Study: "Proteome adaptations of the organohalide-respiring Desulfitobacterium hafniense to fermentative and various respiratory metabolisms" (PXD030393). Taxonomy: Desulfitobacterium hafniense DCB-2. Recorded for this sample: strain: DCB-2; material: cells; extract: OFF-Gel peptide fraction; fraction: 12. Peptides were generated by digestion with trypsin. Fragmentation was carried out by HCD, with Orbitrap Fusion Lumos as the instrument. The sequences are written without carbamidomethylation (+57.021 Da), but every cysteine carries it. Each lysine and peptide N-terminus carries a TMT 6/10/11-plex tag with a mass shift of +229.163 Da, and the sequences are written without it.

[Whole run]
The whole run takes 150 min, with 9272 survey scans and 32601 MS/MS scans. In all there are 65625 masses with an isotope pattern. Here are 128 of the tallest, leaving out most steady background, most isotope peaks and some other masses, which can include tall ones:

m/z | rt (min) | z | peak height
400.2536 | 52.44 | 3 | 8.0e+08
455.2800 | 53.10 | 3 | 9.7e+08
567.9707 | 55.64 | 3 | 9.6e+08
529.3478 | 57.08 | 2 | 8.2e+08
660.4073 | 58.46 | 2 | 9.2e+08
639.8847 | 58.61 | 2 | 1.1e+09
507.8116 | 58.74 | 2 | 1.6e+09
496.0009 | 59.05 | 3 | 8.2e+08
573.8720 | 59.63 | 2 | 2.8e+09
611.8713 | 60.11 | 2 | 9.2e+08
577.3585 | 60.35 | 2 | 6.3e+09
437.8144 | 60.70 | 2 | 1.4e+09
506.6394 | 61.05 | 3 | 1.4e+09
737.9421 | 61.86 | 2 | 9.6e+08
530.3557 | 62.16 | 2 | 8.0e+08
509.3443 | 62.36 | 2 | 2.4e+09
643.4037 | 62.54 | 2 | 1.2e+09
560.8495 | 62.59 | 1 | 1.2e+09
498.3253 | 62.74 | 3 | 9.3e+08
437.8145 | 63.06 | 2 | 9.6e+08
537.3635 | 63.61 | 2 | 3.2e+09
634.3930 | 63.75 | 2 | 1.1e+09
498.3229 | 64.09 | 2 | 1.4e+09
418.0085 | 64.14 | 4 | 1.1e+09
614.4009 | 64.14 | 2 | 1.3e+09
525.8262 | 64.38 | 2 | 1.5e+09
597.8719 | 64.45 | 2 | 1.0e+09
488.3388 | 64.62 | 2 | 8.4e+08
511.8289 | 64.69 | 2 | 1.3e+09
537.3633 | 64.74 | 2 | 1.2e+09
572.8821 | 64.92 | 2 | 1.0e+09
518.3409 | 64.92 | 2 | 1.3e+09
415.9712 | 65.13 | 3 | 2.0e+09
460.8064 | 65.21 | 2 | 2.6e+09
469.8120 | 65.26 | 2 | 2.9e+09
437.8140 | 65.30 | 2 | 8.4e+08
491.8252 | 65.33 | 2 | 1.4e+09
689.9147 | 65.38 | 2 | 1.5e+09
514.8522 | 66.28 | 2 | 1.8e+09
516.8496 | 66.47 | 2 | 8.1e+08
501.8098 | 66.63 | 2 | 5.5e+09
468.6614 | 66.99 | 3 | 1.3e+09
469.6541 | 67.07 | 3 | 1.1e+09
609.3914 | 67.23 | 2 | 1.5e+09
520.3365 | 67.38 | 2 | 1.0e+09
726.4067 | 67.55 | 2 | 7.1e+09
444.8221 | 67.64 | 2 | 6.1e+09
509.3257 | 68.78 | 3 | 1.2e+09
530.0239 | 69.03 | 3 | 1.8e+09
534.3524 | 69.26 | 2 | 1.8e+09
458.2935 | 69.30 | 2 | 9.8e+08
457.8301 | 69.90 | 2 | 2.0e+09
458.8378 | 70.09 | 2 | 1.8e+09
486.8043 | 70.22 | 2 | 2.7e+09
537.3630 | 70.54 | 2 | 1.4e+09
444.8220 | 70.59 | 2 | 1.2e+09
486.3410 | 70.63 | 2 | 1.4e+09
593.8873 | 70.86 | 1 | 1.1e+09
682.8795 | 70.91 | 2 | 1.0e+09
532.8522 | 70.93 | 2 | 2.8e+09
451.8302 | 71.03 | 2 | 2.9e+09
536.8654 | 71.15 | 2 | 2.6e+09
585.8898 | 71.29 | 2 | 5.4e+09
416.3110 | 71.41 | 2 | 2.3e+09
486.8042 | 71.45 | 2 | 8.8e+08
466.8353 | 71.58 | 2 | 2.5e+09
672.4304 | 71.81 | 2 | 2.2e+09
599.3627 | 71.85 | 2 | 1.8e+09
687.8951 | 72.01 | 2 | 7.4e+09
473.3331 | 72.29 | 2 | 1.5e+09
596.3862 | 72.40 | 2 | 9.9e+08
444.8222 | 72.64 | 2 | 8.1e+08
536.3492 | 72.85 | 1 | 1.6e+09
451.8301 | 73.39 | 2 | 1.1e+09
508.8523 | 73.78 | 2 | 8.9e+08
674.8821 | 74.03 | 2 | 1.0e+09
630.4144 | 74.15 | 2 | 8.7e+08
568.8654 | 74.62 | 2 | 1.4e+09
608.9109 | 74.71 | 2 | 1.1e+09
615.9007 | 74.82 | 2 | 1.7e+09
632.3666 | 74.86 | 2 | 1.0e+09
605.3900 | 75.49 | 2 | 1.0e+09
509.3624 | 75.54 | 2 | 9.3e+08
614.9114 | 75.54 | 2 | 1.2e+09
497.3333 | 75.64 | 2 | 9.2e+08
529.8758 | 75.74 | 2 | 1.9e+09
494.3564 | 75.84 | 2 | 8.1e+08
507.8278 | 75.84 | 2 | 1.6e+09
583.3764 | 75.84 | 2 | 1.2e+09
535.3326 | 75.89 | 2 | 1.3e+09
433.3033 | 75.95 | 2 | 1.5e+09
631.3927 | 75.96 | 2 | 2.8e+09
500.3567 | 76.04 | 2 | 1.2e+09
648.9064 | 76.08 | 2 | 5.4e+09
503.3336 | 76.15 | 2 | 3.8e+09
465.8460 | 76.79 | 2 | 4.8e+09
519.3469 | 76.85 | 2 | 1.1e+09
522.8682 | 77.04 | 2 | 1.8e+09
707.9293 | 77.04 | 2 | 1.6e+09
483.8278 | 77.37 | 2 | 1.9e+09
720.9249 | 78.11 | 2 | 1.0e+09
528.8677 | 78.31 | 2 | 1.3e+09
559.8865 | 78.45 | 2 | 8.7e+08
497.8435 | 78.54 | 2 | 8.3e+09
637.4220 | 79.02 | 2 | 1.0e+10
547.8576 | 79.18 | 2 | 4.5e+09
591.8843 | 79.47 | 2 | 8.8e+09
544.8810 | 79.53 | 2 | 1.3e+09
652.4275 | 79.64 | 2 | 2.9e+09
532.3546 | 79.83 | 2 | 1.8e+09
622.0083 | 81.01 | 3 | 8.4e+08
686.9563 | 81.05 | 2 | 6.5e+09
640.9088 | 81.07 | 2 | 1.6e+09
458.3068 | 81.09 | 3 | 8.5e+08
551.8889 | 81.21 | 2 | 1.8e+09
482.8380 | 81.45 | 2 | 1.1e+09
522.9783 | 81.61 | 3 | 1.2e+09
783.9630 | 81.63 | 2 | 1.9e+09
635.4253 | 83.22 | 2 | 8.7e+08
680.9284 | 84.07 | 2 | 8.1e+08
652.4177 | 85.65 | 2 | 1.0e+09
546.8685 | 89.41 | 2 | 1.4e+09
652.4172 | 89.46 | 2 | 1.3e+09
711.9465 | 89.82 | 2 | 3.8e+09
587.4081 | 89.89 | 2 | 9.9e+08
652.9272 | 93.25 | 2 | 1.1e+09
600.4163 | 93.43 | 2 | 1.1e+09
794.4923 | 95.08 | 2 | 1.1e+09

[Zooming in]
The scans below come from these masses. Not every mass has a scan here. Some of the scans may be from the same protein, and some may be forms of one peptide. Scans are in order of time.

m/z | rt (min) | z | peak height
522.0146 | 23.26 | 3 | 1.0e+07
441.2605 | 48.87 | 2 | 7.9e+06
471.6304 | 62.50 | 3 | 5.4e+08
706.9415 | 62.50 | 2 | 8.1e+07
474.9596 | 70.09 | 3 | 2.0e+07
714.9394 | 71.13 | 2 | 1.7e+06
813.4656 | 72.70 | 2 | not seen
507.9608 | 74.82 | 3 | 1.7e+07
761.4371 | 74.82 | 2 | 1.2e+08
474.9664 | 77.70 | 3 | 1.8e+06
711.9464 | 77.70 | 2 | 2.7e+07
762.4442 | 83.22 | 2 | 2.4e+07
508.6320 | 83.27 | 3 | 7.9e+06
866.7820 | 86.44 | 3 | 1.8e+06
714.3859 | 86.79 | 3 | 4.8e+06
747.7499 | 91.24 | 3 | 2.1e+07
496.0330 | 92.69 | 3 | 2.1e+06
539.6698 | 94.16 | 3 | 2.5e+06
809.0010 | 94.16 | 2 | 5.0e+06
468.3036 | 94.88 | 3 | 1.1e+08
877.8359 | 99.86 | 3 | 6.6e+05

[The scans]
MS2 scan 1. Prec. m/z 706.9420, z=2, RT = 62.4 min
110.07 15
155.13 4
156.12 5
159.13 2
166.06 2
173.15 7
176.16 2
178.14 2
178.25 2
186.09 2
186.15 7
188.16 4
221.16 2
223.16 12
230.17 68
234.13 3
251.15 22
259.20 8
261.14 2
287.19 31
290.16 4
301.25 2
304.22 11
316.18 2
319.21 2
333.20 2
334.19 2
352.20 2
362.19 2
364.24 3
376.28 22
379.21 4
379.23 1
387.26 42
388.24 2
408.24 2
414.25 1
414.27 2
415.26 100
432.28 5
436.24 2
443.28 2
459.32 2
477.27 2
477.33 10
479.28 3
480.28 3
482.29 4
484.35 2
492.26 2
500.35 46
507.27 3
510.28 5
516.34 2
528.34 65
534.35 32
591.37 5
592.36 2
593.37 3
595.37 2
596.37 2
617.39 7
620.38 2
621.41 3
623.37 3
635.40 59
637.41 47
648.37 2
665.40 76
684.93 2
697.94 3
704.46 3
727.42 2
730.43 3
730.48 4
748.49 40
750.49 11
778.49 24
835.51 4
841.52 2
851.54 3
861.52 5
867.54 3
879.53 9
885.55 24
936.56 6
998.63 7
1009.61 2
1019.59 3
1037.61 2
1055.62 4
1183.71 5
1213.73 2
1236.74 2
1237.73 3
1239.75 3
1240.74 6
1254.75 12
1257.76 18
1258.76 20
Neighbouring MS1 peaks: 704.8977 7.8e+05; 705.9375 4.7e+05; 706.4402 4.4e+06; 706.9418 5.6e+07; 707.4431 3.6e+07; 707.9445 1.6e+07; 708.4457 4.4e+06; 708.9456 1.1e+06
Ion assignments: y_1 = 376.28 | y_2 = 477.33 | y_3 = 534.35 | y_4 = 635.40 | y_5 = 748.49 | y_6 = 885.55 | y_6²⁺ = 443.28 | y_7 = 998.63 | b_1 = 287.19 | b_2 = 415.26 | b_3 = 528.34 | b_4 = 665.40 | b_4²⁺ = 333.20 | b_5 = 778.49 | b_6 = 879.53 | b_7 = 936.56 | b_8 = 1037.61 | y_2-H2O = 459.32 | y_3-H2O = 516.34 | y_4-H2O = 617.39 | y_5-H2O = 730.48 | y_6-H2O = 867.54 | b_4-NH3 = 648.37 | b_6-H2O = 861.52 | b_8-H2O = 1019.59 | a_1 = 259.20 | a_2 = 387.26 | a_3 = 500.35 | a_4 = 637.41 | a_5 = 750.49 | a_6 = 851.54 | a_8 = 1009.61 | p-H2O²⁺ = 697.94 | internal-LH-CO = 223.16 | internal-LH = 251.15 | internal-HLT-H2O = 334.19 | internal-HLT = 352.20 | internal-LHL = 364.24 | internal-QLH = 379.21 | imm(H) = 110.07 | whole tag = 230.17
Assignment: GQLHLTGTK
ID confidence: 99%

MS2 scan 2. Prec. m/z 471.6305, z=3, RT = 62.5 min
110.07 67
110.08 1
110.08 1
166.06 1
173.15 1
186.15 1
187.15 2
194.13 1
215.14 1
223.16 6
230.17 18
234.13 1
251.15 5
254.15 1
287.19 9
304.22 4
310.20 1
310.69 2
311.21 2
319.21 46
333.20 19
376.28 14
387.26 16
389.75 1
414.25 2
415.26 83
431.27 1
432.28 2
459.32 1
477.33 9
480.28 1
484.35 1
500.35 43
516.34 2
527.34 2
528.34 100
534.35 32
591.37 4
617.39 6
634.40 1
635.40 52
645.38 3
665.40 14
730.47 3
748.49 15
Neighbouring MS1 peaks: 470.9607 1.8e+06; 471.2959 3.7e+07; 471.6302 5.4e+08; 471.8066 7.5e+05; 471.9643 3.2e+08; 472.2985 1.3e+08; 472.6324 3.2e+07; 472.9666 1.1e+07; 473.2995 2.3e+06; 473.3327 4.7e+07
Same neutral mass as scan 1, at another charge and at about the same time. The peaks in common include scan 1's b_3, b_4, b_4²⁺, y_1, y_2, y_3, y_4 and y_5.
Ion assignments: y_1 = 376.28 | y_2 = 477.33 | y_3 = 534.35 | y_4 = 635.40 | y_5 = 748.49 | b_1 = 287.19 | b_2 = 415.26 | b_3 = 528.34 | b_4 = 665.40 | b_4²⁺ = 333.20 | b_5²⁺ = 389.75 | y_2-H2O = 459.32 | y_3-H2O = 516.34 | y_4-H2O = 617.39 | y_5-H2O = 730.47 | b_6-H2O²⁺ = 431.27 | a_2 = 387.26 | a_3 = 500.35 | internal-LT-CO = 187.15 | internal-LT = 215.14 | internal-LH-CO = 223.16 | internal-LH = 251.15 | imm(H) = 110.07 | whole tag = 230.17
Assignment: GQLHLTGTK
ID confidence: 99%

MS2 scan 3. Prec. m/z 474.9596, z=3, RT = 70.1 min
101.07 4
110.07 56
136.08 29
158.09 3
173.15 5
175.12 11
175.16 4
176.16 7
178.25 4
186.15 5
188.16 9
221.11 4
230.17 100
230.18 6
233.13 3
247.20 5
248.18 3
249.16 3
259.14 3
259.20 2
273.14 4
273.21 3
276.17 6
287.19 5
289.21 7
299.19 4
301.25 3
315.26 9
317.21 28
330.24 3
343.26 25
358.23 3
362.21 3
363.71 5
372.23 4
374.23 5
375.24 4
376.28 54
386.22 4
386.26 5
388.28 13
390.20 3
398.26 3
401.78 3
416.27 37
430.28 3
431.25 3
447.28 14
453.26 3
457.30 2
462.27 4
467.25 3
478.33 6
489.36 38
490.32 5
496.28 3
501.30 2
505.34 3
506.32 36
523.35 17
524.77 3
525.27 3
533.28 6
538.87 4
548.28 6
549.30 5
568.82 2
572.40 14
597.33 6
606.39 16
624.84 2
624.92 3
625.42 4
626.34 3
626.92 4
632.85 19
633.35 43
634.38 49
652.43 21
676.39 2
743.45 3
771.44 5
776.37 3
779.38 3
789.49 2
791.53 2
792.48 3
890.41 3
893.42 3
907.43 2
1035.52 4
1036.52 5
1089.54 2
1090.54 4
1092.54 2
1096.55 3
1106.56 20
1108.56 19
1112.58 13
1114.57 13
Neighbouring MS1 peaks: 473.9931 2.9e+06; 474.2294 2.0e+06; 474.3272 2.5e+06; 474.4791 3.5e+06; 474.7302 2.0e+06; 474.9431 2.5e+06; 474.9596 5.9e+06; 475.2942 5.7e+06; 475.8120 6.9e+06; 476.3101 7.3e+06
Ion assignments: y_1 = 376.28 | y_2 = 489.36 | y_3 = 652.43 | y_4 = 789.49 | b_1 = 343.26 | b_2 = 506.32 | b_3 = 634.38 | b_4 = 771.44 | b_4²⁺ = 386.22 | a_1 = 315.26 | a_2 = 478.33 | a_3 = 606.39 | a_4 = 743.45 | imm(Q) = 101.07 | imm(H) = 110.07 | imm(Y) = 136.08 | whole tag = 230.17
Assignment: LYQHYIK
ID confidence: 85%

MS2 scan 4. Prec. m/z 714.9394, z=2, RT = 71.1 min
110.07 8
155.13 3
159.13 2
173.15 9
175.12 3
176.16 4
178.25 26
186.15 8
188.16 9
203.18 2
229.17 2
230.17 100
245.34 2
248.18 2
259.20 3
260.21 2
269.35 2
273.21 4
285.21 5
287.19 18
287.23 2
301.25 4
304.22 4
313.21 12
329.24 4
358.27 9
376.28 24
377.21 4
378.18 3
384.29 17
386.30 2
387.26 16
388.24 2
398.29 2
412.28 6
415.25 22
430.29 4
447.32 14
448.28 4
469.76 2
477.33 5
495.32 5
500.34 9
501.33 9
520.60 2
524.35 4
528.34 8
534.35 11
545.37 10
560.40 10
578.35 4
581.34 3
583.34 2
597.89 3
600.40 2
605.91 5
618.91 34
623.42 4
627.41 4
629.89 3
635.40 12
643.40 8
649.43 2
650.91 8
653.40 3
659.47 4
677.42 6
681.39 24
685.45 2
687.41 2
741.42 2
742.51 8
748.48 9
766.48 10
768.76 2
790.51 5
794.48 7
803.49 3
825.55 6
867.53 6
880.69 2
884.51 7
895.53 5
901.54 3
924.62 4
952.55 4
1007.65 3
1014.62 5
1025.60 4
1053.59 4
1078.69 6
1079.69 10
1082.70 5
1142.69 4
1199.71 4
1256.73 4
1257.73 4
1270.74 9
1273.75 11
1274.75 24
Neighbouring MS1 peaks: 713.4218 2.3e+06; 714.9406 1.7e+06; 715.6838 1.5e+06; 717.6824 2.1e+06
Against scan 2, the neutral mass is about 15.99 Da heavier. Recurring here: that scan's b_1, b_2, b_3, y_1, y_2, y_3, y_4 and y_5. Shifted by that mass: scan 2's b_4 to 681.39.
Ion assignments: y_1 = 376.28 | y_2 = 477.33 | y_3 = 534.35 | y_4 = 635.40 | y_5 = 748.48 | y_6 = 901.54 | y_7 = 1014.62 | y_8 = 1142.69 | b_1 = 287.19 | b_2 = 415.25 | b_3 = 528.34 | b_4 = 681.39 | b_5 = 794.48 | b_6 = 895.53 | b_7 = 952.55 | b_8 = 1053.59 | y_1-H2O = 358.27 | y_6-NH3 = 884.51 | a_1 = 259.20 | a_2 = 387.26 | a_3 = 500.34 | a_4 = 653.40 | a_5 = 766.48 | a_6 = 867.53 | a_8 = 1025.60 | imm(H) = 110.07 | whole tag = 230.17
Assignment: GQLH(+15.99)LTGTK
ID confidence: 90%

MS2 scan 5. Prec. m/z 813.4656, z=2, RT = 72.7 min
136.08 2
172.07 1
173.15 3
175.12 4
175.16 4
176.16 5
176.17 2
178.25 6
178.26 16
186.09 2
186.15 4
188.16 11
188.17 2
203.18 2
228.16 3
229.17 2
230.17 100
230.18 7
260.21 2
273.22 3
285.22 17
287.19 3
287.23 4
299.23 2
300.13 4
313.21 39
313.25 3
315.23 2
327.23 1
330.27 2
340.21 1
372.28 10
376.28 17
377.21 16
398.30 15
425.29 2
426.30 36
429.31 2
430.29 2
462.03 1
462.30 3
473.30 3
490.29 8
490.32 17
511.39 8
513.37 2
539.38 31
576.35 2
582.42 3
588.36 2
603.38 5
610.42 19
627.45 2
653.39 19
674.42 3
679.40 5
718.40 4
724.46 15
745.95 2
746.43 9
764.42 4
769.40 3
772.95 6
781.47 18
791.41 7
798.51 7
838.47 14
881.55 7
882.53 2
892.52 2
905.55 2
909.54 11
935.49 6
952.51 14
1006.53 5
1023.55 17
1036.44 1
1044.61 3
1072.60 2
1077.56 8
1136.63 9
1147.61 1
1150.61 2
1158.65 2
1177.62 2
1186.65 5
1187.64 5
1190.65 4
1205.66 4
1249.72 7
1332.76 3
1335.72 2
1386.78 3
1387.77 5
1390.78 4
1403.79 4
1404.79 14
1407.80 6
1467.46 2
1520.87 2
Ion assignments: y_1 = 376.28 | y_2 = 490.32 | y_3 = 653.39 | y_5 = 838.47 | y_6 = 952.51 | y_7 = 1023.55 | y_8 = 1136.63 | y_9 = 1249.72 | b_1 = 377.21 | b_2 = 490.29 | b_3 = 603.38 | b_4 = 674.42 | y_2-NH3 = 473.30 | y_4-NH3 = 764.42 | y_6-NH3 = 935.49 | y_7-NH3 = 1006.53 | b_2-CH4SO = 426.30 | b_3-CH4SO = 539.38 | b_4-CH4SO = 610.42 | b_5-CH4SO = 724.46 | b_7-CH4SO = 909.54 | b_8-CH4SO = 1072.60 | b_9-CH4SO = 1186.65 | a_2 = 462.30 | p-CH4SO²⁺ = 781.47 | internal-NGQ = 300.13 | imm(Y) = 136.08 | whole tag = 230.17
Assignment: M(+15.99)LLANGQYNK
ID confidence: 99%

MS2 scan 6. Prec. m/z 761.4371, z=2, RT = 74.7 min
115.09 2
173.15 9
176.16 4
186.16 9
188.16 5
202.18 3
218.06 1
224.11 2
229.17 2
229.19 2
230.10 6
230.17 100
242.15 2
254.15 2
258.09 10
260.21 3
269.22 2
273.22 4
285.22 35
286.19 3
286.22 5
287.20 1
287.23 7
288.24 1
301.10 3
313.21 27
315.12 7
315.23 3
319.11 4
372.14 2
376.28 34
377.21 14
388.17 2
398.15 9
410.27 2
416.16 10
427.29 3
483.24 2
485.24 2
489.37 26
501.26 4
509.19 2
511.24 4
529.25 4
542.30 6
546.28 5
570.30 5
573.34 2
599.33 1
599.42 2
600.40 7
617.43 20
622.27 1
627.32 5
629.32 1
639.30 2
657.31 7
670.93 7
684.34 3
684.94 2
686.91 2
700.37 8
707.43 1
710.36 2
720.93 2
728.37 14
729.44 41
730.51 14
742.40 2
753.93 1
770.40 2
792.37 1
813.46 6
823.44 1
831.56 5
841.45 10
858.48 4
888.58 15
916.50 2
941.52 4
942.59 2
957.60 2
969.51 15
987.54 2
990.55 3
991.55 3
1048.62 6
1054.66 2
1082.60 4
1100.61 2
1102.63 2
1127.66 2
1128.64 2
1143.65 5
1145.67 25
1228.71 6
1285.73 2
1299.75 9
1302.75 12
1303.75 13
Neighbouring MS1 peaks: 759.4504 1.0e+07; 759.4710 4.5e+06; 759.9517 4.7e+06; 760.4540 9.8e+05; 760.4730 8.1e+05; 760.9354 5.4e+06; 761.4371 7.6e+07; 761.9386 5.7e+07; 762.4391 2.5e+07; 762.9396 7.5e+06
Ion assignments: y_1 = 376.28 | y_2 = 489.37 | y_3 = 617.43 | y_4 = 730.51 | y_5 = 831.56 | y_6 = 888.58 | y_7 = 1048.62 | y_8 = 1145.67 | y_8²⁺ = 573.34 | b_1 = 377.21 | b_5 = 792.37 | y_3-H2O = 599.42 | y_3-NH3 = 600.40 | y_8-H2O = 1127.66 | y_8-NH3 = 1128.64 | b_2-CH4SO = 410.27 | b_3-CH4SO = 570.30 | b_4-CH4SO = 627.32 | b_5-CH4SO = 728.37 | b_6-CH4SO = 841.45 | b_7-CH4SO = 969.51 | b_8-CH4SO = 1082.60 | p-CH4SO²⁺ = 729.44 | internal-CGT-H2O = 301.10 | internal-PCG = 315.12 | internal-CGT = 319.11 | internal-PCGT = 416.16 | internal-PCGTL = 529.25 | internal-PCGTLQ = 657.31 | whole tag = 230.17
Assignment: M(+15.99)PCGTLQLK
ID confidence: 99%

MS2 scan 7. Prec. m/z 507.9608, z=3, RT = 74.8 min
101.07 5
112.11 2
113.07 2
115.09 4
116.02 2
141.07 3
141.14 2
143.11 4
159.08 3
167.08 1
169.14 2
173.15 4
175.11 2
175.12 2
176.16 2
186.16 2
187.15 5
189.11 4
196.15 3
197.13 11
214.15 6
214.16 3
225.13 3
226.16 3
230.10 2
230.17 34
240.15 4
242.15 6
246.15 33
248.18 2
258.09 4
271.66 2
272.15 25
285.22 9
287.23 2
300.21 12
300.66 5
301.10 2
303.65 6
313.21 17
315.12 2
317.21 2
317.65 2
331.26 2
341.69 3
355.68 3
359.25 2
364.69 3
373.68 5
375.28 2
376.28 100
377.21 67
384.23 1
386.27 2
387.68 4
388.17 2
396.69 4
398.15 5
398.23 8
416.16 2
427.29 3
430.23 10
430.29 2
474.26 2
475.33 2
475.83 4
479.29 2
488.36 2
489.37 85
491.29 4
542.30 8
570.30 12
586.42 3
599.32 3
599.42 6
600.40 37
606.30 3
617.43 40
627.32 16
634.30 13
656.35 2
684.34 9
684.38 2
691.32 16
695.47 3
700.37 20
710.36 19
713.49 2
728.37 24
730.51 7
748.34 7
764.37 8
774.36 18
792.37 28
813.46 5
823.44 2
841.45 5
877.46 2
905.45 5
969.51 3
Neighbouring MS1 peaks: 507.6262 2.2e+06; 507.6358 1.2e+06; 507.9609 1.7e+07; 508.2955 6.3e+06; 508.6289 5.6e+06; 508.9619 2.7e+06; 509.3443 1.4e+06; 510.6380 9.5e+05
The same neutral mass as scan 6, at another charge and at about the same time. The peaks in common include that scan's b_1, b_5, y_1, y_2, y_3 and y_4.
Ion assignments: y_1 = 376.28 | y_2 = 489.37 | y_3 = 617.43 | y_4 = 730.51 | b_1 = 377.21 | b_2 = 474.26 | b_3 = 634.30 | b_4 = 691.32 | b_5 = 792.37 | b_6 = 905.45 | y_1-NH3 = 359.25 | y_3-H2O = 599.42 | y_3-NH3 = 600.40 | y_4-NH3 = 713.49 | b_3-CH4SO = 570.30 | b_4-CH4SO = 627.32 | b_5-CH4SO = 728.37 | b_5-H2O = 774.36 | b_6-CH4SO = 841.45 | b_7-CH4SO = 969.51 | a_3 = 606.30 | a_5 = 764.37 | a_6 = 877.46 | internal-GT-H2O = 141.07 | internal-GT = 159.08 | internal-LQ-CO = 214.16 | internal-PC-CO = 230.10 | internal-LQ = 242.15 | internal-PC = 258.09 | internal-PCG = 315.12 | internal-PCGT = 416.16 | imm(Q) = 101.07 | whole tag = 230.17
Assignment: M(+15.99)PCGTLQLK
ID confidence: 99%

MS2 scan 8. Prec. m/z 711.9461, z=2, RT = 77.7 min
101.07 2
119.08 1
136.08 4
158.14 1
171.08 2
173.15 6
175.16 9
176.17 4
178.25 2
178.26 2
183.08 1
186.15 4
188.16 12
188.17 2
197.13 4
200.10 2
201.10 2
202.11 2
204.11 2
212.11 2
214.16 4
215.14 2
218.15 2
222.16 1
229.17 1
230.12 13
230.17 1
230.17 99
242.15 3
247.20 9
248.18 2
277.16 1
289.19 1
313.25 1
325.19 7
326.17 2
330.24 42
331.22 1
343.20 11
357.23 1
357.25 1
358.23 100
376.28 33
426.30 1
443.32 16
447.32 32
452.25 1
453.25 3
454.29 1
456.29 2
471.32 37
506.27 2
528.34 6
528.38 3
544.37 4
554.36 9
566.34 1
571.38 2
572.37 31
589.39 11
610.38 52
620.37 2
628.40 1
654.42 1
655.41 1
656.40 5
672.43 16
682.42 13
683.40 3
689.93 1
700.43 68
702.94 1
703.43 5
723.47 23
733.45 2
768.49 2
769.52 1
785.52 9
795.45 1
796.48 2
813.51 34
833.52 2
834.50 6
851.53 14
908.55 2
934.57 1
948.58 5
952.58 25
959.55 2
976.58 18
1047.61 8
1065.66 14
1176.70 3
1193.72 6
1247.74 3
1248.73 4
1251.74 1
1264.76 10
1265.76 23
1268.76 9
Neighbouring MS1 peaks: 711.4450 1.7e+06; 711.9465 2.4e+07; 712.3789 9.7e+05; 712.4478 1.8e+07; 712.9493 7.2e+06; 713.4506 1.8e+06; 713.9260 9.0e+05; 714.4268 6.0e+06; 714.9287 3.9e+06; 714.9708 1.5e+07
Ion assignments: y_1 = 376.28 | y_2 = 447.32 | y_3 = 610.38 | y_4 = 723.47 | y_5 = 851.53 | y_6 = 952.58 | y_7 = 1065.66 | b_1 = 358.23 | b_2 = 471.32 | b_3 = 572.37 | b_4 = 700.43 | b_5 = 813.51 | b_6 = 976.58 | b_7 = 1047.61 | y_5-NH3 = 834.50 | y_6-H2O = 934.57 | b_2-NH3 = 454.29 | b_3-H2O = 554.36 | b_4-H2O = 682.42 | b_4-NH3 = 683.40 | b_5-NH3 = 796.48 | b_6-NH3 = 959.55 | a_1 = 330.24 | a_2 = 443.32 | a_3 = 544.37 | a_4 = 672.43 | a_5 = 785.52 | a_6 = 948.58 | p-H2O²⁺ = 702.94 | p-NH3²⁺ = 703.43 | internal-IT-H2O = 197.13 | internal-TQ-H2O = 212.11 | internal-QI-CO = 214.16 | internal-IT = 215.14 | internal-TQ = 230.12 | internal-QI = 242.15 | internal-IY = 277.16 | internal-ITQ-H2O = 325.19 | internal-ITQ = 343.20 | internal-ITQI = 456.29 | internal-TQIY = 506.27 | imm(Q) = 101.07 | imm(Y) = 136.08 | whole tag = 230.17
Assignment: QITQIYAK
ID confidence: 99%

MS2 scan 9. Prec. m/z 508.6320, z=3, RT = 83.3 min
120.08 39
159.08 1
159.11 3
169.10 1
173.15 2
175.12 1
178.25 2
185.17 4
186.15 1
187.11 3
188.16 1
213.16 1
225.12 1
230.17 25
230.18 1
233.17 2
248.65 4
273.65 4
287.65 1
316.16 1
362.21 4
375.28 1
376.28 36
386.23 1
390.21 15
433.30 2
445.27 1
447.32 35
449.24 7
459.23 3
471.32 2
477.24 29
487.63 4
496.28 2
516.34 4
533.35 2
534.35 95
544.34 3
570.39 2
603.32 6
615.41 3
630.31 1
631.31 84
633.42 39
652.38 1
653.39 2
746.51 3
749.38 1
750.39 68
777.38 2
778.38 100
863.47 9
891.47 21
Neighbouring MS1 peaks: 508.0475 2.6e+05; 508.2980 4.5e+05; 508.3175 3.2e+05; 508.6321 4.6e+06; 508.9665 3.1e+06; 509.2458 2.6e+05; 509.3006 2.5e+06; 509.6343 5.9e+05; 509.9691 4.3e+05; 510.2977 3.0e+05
Ion assignments: y_1 = 376.28 | y_2 = 447.32 | y_3 = 534.35 | y_4 = 633.42 | y_5 = 746.51 | b_1 = 390.21 | b_2 = 477.24 | b_4 = 631.31 | b_5 = 778.38 | b_6 = 891.47 | y_3-H2O = 516.34 | y_4-H2O = 615.41 | b_2-H2O = 459.23 | a_1 = 362.21 | a_2 = 449.24 | a_4 = 603.32 | a_5 = 750.39 | a_6 = 863.47 | internal-SA = 159.08 | internal-VS-CO = 159.11 | internal-VS-H2O = 169.10 | internal-IV-CO = 185.17 | internal-VS = 187.11 | internal-IV = 213.16 | imm(F) = 120.08 | whole tag = 230.17
Assignment: CSPGFIVSAK
ID confidence: 99%

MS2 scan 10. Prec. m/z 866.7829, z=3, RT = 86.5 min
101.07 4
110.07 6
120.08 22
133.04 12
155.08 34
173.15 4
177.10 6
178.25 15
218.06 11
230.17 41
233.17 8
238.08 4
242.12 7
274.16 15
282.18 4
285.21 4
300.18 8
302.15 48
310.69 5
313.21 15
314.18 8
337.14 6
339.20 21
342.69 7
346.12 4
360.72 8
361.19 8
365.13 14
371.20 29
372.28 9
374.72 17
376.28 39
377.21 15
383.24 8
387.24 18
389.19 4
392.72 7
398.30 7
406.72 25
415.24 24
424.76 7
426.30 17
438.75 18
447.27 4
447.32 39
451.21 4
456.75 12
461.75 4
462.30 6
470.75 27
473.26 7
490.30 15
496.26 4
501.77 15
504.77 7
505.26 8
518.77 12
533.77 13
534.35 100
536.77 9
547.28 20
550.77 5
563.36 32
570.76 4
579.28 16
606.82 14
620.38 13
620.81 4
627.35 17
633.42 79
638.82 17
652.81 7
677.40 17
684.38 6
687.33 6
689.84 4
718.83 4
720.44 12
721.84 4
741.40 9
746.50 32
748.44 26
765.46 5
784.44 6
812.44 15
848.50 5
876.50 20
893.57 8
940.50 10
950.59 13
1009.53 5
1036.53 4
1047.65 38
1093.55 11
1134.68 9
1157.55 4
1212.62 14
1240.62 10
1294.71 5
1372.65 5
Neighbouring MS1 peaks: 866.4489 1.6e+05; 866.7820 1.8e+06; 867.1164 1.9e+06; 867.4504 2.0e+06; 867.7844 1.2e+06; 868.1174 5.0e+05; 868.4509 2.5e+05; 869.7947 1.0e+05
Relative to scan 9, the neutral mass is about 1074.45 Da heavier. Recurring here: that scan's y_1, y_2, y_3, y_4 and y_5.
Ion assignments: y_1 = 376.28 | y_2 = 447.32 | y_3 = 534.35 | y_4 = 633.42 | y_5 = 746.50 | y_6 = 893.57 | y_7 = 950.59 | y_8 = 1047.65 | y_9 = 1134.68 | y_10 = 1294.71 | b_1 = 377.21 | b_2 = 490.30 | b_3 = 627.35 | b_3²⁺ = 314.18 | b_4 = 684.38 | b_4²⁺ = 342.69 | b_5 = 741.40 | b_5²⁺ = 371.20 | b_6 = 812.44 | b_6²⁺ = 406.72 | b_7 = 940.50 | b_7²⁺ = 470.75 | b_8²⁺ = 550.77 | b_9 = 1157.55 | b_9²⁺ = 579.28 | b_10²⁺ = 652.81 | b_2-CH4SO = 426.30 | b_3-CH4SO = 563.36 | b_4-CH4SO = 620.38 | b_5-CH4SO = 677.40 | b_6-CH4SO = 748.44 | b_7-CH4SO = 876.50 | b_7-H2O²⁺ = 461.75 | b_8-CH4SO = 1036.53 | b_9-CH4SO = 1093.55 | b_9-NH3²⁺ = 570.76 | b_10-CH4SO = 1240.62 | a_2 = 462.30 | a_6 = 784.44 | internal-PG = 155.08 | internal-CG = 218.06 | internal-SPG = 242.12 | internal-PGF = 302.15 | internal-QCG = 346.12 | internal-CGF = 365.13 | internal-SPGF = 389.19 | internal-PGFI = 415.24 | internal-FIVS = 447.27 | imm(Q) = 101.07 | imm(H) = 110.07 | imm(F) = 120.08 | imm(C(cam)) = 133.04 | whole tag = 230.17
Assignment: M(+15.99)IHGGAQCGFCSPGFIVSAK
ID confidence: 99%

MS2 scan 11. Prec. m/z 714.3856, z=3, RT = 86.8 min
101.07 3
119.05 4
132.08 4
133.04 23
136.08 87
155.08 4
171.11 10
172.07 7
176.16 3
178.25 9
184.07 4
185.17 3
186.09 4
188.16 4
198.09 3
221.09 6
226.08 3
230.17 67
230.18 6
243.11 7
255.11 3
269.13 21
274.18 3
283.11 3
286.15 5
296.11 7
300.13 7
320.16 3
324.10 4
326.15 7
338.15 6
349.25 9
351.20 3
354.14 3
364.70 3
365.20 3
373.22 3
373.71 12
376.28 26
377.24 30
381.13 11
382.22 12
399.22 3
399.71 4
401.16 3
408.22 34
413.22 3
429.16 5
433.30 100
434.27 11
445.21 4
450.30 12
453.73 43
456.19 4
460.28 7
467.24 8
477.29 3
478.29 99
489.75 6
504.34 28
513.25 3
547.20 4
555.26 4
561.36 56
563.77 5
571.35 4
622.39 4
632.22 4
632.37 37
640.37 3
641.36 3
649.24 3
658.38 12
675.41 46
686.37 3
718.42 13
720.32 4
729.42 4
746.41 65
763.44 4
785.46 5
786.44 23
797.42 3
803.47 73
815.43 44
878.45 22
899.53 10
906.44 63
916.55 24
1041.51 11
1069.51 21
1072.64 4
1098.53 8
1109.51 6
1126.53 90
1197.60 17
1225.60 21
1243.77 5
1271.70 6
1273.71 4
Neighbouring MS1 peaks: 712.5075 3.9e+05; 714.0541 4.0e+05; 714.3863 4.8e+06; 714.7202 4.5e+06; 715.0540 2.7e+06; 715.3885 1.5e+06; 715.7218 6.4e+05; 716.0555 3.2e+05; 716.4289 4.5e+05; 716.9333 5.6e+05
Ion assignments: y_1 = 376.28 | y_2 = 433.30 | y_3 = 504.34 | y_4 = 561.36 | y_5 = 675.41 | y_7 = 803.47 | y_8 = 916.55 | y_10 = 1072.64 | b_1 = 377.24 | b_2 = 478.29 | b_4 = 632.37 | b_5 = 746.41 | b_6 = 906.44 | b_7 = 1069.51 | b_8 = 1126.53 | b_9 = 1225.60 | y_5-NH3 = 658.38 | y_6-NH3 = 729.42 | y_7-NH3 = 786.44 | y_8-NH3 = 899.53 | b_2-H2O = 460.28 | b_8-NH3 = 1109.51 | a_1 = 349.25 | a_2 = 450.30 | a_5 = 718.42 | a_6 = 878.45 | a_7 = 1041.51 | a_8 = 1098.53 | a_9 = 1197.60 | internal-PG = 155.08 | internal-IG = 171.11 | internal-GN = 172.07 | internal-AN = 186.09 | internal-YG = 221.09 | internal-GAN = 243.11 | internal-PGN = 269.13 | internal-CY-CO = 296.11 | internal-GANG = 300.13 | internal-YGV = 320.16 | internal-CY = 324.10 | internal-CYG = 381.13 | internal-PGNC = 429.16 | internal-PGNCYG = 649.24 | imm(C(cam)) = 133.04 | imm(Y) = 136.08 | whole tag = 230.17
Assignment: FTPGNCYGVIGANGAGK
ID confidence: 99%

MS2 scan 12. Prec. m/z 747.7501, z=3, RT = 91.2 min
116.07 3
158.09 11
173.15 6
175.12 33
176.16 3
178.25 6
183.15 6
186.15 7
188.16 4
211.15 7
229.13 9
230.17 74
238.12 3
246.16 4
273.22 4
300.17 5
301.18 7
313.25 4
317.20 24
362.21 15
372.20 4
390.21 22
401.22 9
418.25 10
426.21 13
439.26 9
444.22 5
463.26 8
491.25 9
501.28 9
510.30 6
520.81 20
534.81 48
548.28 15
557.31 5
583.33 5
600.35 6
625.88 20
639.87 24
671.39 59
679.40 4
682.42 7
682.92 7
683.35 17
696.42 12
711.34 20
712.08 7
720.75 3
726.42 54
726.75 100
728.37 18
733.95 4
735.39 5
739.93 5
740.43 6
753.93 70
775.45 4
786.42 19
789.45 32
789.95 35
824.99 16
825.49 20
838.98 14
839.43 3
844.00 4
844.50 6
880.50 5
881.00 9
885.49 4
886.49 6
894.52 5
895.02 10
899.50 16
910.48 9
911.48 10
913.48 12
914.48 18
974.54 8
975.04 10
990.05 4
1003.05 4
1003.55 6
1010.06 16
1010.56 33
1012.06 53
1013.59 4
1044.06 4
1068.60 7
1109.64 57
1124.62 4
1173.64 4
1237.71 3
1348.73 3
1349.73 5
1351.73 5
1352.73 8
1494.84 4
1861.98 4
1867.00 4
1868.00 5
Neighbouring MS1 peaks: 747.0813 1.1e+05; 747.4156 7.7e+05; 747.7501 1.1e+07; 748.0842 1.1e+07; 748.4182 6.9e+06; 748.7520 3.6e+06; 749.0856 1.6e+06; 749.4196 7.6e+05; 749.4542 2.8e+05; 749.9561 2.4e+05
Ion assignments: y_1 = 175.12 | y_2 = 246.16 | y_3 = 317.20 | y_4 = 418.25 | y_7 = 735.39 | y_11 = 1173.64 | b_1 = 390.21 | b_2 = 491.25 | b_3 = 548.28 | b_4 = 711.34 | b_5 = 1068.60 | b_5²⁺ = 534.81 | b_6²⁺ = 583.33 | b_7²⁺ = 639.87 | b_8²⁺ = 696.42 | b_9²⁺ = 753.93 | b_10²⁺ = 789.45 | b_11²⁺ = 838.98 | y_1-NH3 = 158.09 | y_2-NH3 = 229.13 | y_3-NH3 = 300.17 | y_4-NH3 = 401.22 | y_5-CH4SO = 501.28 | y_6-CH4SO = 600.35 | y_7-CH4SO = 671.39 | y_8-CH4SO = 786.42 | y_9-CH4SO = 899.50 | y_11-CH4SO = 1109.64 | a_1 = 362.21 | a_2 = 463.26 | a_4 = 683.35 | p-CH4SO³⁺ = 726.42 | internal-PLID = 439.26 | internal-PLIDA = 510.30 | internal-TGYK = 679.40 | whole tag = 230.17 | p-CH4SO³⁺+i = 726.75 | b_10²⁺+i = 789.95
Assignment: CTGYKPLIDAVM(+15.99)TAAR
ID confidence: 99%

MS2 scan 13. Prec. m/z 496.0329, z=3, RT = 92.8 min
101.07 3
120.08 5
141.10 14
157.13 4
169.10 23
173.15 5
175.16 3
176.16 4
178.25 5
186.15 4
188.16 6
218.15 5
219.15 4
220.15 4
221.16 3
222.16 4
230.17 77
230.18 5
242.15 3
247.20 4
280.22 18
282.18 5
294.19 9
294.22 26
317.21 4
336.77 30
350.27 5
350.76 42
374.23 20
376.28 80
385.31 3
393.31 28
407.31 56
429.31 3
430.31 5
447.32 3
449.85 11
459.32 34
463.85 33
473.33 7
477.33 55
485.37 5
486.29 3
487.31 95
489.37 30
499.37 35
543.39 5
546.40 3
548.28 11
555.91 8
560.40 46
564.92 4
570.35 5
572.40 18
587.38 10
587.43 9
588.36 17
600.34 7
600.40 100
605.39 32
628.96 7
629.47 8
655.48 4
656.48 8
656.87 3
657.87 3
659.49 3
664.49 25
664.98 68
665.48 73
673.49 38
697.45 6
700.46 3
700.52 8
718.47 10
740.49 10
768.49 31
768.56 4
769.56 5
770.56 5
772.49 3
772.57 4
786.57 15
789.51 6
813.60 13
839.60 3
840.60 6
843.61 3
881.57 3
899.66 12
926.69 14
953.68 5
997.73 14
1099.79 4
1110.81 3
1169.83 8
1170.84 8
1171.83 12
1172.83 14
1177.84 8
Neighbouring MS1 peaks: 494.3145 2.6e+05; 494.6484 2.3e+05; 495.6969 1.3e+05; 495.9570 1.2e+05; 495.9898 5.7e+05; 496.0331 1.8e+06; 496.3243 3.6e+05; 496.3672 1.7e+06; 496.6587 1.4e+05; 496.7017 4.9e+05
Ion assignments: y_1 = 376.28 | y_2 = 489.37 | y_3 = 560.40 | y_4 = 673.49 | y_5 = 786.57 | y_6 = 899.66 | b_1 = 587.43 | b_1²⁺ = 294.22 | b_2 = 700.52 | b_2²⁺ = 350.76 | b_3 = 813.60 | b_3²⁺ = 407.31 | b_4 = 926.69 | b_4²⁺ = 463.85 | b_5 = 997.73 | b_5²⁺ = 499.37 | b_6 = 1110.81 | b_6²⁺ = 555.91 | y_4-H2O = 655.48 | whole tag = 230.17
Assignment: KLLLAIK
ID confidence: 50%
Next best: KILLALK, 50%
The I/L forms fit the peaks equally well.

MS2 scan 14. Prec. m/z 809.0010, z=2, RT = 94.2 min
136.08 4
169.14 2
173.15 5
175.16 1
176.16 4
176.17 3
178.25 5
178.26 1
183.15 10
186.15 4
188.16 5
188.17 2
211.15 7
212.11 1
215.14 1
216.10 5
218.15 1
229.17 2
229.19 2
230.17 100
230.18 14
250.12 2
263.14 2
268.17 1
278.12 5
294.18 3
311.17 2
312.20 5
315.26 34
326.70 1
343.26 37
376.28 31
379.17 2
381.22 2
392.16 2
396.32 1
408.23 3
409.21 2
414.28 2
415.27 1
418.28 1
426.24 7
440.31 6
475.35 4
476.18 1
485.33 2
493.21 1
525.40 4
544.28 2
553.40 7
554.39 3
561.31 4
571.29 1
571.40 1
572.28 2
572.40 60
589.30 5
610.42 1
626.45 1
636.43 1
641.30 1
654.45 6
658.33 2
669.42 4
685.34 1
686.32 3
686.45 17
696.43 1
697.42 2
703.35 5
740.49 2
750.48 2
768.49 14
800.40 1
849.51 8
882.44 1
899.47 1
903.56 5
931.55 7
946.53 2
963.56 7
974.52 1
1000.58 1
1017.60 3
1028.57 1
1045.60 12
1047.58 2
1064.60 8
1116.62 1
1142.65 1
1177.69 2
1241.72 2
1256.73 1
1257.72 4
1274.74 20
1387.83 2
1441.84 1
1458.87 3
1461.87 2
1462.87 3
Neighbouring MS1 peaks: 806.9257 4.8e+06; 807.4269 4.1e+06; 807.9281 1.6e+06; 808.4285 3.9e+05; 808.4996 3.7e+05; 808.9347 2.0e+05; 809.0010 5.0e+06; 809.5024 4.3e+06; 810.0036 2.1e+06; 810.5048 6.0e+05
Ion assignments: y_1 = 376.28 | y_2 = 475.35 | y_3 = 572.40 | y_4 = 686.45 | y_5 = 849.51 | y_6 = 963.56 | y_7 = 1064.60 | y_8 = 1177.69 | y_9 = 1274.74 | b_1 = 343.26 | b_2 = 440.31 | b_3 = 553.40 | b_4 = 654.45 | b_5 = 768.49 | b_6 = 931.55 | b_7 = 1045.60 | b_8 = 1142.65 | b_9 = 1241.72 | y_3-H2O = 554.39 | y_4-NH3 = 669.42 | y_6-NH3 = 946.53 | y_7-NH3 = 1047.58 | y_9-H2O = 1256.73 | y_9-NH3 = 1257.72 | b_4-H2O = 636.43 | b_5-H2O = 750.48 | b_7-NH3 = 1028.57 | a_1 = 315.26 | a_3 = 525.40 | a_4 = 626.45 | a_5 = 740.49 | a_6 = 903.56 | a_7 = 1017.60 | internal-PL-CO = 183.15 | internal-PL = 211.15 | internal-NP = 212.11 | internal-LT = 215.14 | internal-TN = 216.10 | internal-NY-CO = 250.12 | internal-NY = 278.12 | internal-PLT-H2O = 294.18 | internal-NPV = 311.17 | internal-PLT = 312.20 | internal-TNY = 379.17 | internal-NYN = 392.16 | internal-PLTN = 426.24 | internal-TNYN = 493.21 | internal-PLTNY = 589.30 | internal-PLTNYN = 703.35 | imm(Y) = 136.08 | whole tag = 230.17
Assignment: LPLTNYNPVK
ID confidence: 99%

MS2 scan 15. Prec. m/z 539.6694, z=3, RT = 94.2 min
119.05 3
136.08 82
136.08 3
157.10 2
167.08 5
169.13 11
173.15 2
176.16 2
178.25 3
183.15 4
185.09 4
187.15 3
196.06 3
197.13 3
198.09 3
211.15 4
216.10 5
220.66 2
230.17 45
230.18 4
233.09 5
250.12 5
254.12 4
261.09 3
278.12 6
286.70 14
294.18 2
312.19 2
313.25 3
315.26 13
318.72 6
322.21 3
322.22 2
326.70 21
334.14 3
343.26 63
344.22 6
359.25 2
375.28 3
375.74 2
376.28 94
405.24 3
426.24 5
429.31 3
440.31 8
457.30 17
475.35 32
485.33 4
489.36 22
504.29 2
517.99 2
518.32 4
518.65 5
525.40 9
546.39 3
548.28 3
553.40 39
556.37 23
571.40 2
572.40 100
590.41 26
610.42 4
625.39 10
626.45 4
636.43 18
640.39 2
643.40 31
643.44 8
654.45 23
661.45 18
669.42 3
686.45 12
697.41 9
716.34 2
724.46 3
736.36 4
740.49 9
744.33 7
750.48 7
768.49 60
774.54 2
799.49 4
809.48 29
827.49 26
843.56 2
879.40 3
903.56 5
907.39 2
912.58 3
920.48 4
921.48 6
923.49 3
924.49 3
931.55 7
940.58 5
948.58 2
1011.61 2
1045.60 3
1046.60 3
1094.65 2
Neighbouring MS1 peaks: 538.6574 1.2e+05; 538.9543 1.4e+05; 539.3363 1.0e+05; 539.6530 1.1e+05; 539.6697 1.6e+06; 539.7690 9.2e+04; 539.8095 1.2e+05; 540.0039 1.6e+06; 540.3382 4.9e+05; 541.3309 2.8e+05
The same neutral mass as scan 14, at another charge and at about the same time. Shared peaks include scan 14's b_4, b_5, b_6, b_7, y_1, y_2, y_3 and y_4.
Ion assignments: y_1 = 376.28 | y_2 = 475.35 | y_3 = 572.40 | y_3²⁺ = 286.70 | y_4 = 686.45 | b_1 = 343.26 | b_2 = 440.31 | b_3 = 553.40 | b_4 = 654.45 | b_5 = 768.49 | b_6 = 931.55 | b_7 = 1045.60 | y_1-NH3 = 359.25 | y_4-NH3 = 669.42 | y_7-H2O = 1046.60 | b_4-H2O = 636.43 | b_5-H2O = 750.48 | a_1 = 315.26 | a_3 = 525.40 | a_4 = 626.45 | a_5 = 740.49 | a_6 = 903.56 | internal-PV-CO = 169.13 | internal-PL-CO = 183.15 | internal-PV = 197.13 | internal-TN-H2O = 198.09 | internal-PL = 211.15 | internal-TN = 216.10 | internal-NY-CO = 250.12 | internal-NY = 278.12 | internal-PLT-H2O = 294.18 | internal-PLT = 312.19 | internal-PLTN = 426.24 | imm(Y) = 136.08 | whole tag = 230.17
Assignment: LPLTNYNPVK
ID confidence: 99%

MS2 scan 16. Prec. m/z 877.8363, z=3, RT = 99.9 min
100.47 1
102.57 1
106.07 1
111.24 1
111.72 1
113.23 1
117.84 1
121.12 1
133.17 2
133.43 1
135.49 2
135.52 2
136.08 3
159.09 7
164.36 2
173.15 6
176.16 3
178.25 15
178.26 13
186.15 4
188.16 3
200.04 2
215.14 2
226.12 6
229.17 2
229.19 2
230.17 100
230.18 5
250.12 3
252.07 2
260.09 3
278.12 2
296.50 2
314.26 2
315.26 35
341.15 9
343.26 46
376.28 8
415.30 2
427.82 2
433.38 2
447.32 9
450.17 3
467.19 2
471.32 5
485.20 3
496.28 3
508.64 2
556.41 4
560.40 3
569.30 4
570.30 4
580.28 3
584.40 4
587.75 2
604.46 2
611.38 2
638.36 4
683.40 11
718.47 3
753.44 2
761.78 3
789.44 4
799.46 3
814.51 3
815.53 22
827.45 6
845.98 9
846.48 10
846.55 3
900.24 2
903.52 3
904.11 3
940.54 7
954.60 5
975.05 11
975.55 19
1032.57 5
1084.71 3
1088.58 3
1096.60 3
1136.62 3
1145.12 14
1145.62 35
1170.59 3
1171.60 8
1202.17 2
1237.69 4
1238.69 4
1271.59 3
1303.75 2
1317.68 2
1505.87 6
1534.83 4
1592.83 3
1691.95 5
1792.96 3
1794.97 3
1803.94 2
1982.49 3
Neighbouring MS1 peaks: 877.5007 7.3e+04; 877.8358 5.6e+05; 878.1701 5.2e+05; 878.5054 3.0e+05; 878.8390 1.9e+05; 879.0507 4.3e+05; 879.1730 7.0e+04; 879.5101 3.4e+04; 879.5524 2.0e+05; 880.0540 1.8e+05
Ion assignments: y_1 = 376.28 | y_2 = 447.32 | y_3 = 560.40 | y_5 = 718.47 | y_6 = 815.53 | y_8 = 1084.71 | y_12 = 1505.87 | y_12²⁺ = 753.44 | y_13 = 1691.95 | y_13²⁺ = 846.48 | y_16²⁺ = 975.05 | y_17²⁺ = 1032.57 | y_18²⁺ = 1096.60 | y_19²⁺ = 1145.12 | b_1 = 343.26 | b_4 = 683.40 | b_6 = 827.45 | b_7 = 940.54 | y_7-NH3 = 954.60 | y_19-NH3²⁺ = 1136.62 | a_1 = 315.26 | a_6 = 799.46 | internal-DGS = 260.09 | internal-PQD = 341.15 | internal-PQDGS = 485.20 | imm(Y) = 136.08 | imm(W) = 159.09 | whole tag = 230.17 | y_16²⁺+i = 975.55 | y_19²⁺+i = 1145.62
Assignment: LPQDGSIWGSNYIRPSALAK
ID confidence: 99%

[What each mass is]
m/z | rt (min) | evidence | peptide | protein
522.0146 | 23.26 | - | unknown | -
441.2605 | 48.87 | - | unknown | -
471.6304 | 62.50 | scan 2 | GQLHLTGTK | Aldehyde oxidase and xanthine dehydrogenase molybdopterin binding (B8G1B6)
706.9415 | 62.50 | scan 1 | GQLHLTGTK | Aldehyde oxidase and xanthine dehydrogenase molybdopterin binding (B8G1B6)
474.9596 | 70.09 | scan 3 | LYQHYIK | Glycosyl transferase family 2 (B8FTV3)
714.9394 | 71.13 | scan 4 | GQLH(+15.99)LTGTK | Aldehyde oxidase and xanthine dehydrogenase molybdopterin binding (B8G1B6)
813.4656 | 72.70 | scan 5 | M(+15.99)LLANGQYNK | Glycosyl transferase family 2 (B8FTV3)
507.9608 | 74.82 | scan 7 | M(+15.99)PCGTLQLK | Aldehyde oxidase and xanthine dehydrogenase molybdopterin binding (B8G1B6)
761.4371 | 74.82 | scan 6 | M(+15.99)PCGTLQLK | Aldehyde oxidase and xanthine dehydrogenase molybdopterin binding (B8G1B6)
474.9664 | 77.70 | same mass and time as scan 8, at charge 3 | QITQIYAK | Glycosyl transferase family 2 (B8FTV3)
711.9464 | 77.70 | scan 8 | QITQIYAK | Glycosyl transferase family 2 (B8FTV3)
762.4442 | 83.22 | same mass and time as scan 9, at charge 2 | CSPGFIVSAK | Aldehyde oxidase and xanthine dehydrogenase molybdopterin binding (B8G1B6)
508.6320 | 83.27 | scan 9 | CSPGFIVSAK | Aldehyde oxidase and xanthine dehydrogenase molybdopterin binding (B8G1B6)
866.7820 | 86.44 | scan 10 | M(+15.99)IHGGAQCGFCSPGFIVSAK | Aldehyde oxidase and xanthine dehydrogenase molybdopterin binding (B8G1B6)
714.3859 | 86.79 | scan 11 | FTPGNCYGVIGANGAGK | ABC transporter related (B8FP85)
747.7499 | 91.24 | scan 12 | CTGYKPLIDAVM(+15.99)TAAR | Aldehyde oxidase and xanthine dehydrogenase molybdopterin binding (B8G1B6)
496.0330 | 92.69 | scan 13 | KLLLAIK (I or L uncertain) | Glycosyl transferase family 2 (B8FTV3)
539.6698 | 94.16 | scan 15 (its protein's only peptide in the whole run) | LPLTNYNPVK | Uncharacterized protein (B8FVI8) (rests on one peptide)
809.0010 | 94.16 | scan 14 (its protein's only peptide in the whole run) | LPLTNYNPVK | Uncharacterized protein (B8FVI8) (rests on one peptide)
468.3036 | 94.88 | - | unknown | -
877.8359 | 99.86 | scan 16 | LPQDGSIWGSNYIRPSALAK | Aldehyde oxidase and xanthine dehydrogenase molybdopterin binding (B8G1B6)

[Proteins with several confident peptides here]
- Scans 1, 2, 4, 6, 7, 9, 10, 12 and 16: 6 peptides of Aldehyde oxidase and xanthine dehydrogenase molybdopterin binding (Dhaf_3146, B8G1B6). These scans cover residues 29-37, 93-112, 139-154, 169-188 and 203-211 of its 910 residues.
- Scans 3, 5, 8 and 13: 4 peptides of Glycosyl transferase family 2 (Dhaf_4188, B8FTV3). These scans cover residues 359-365, 425-434, 554-560 and 569-576 of its 644 residues.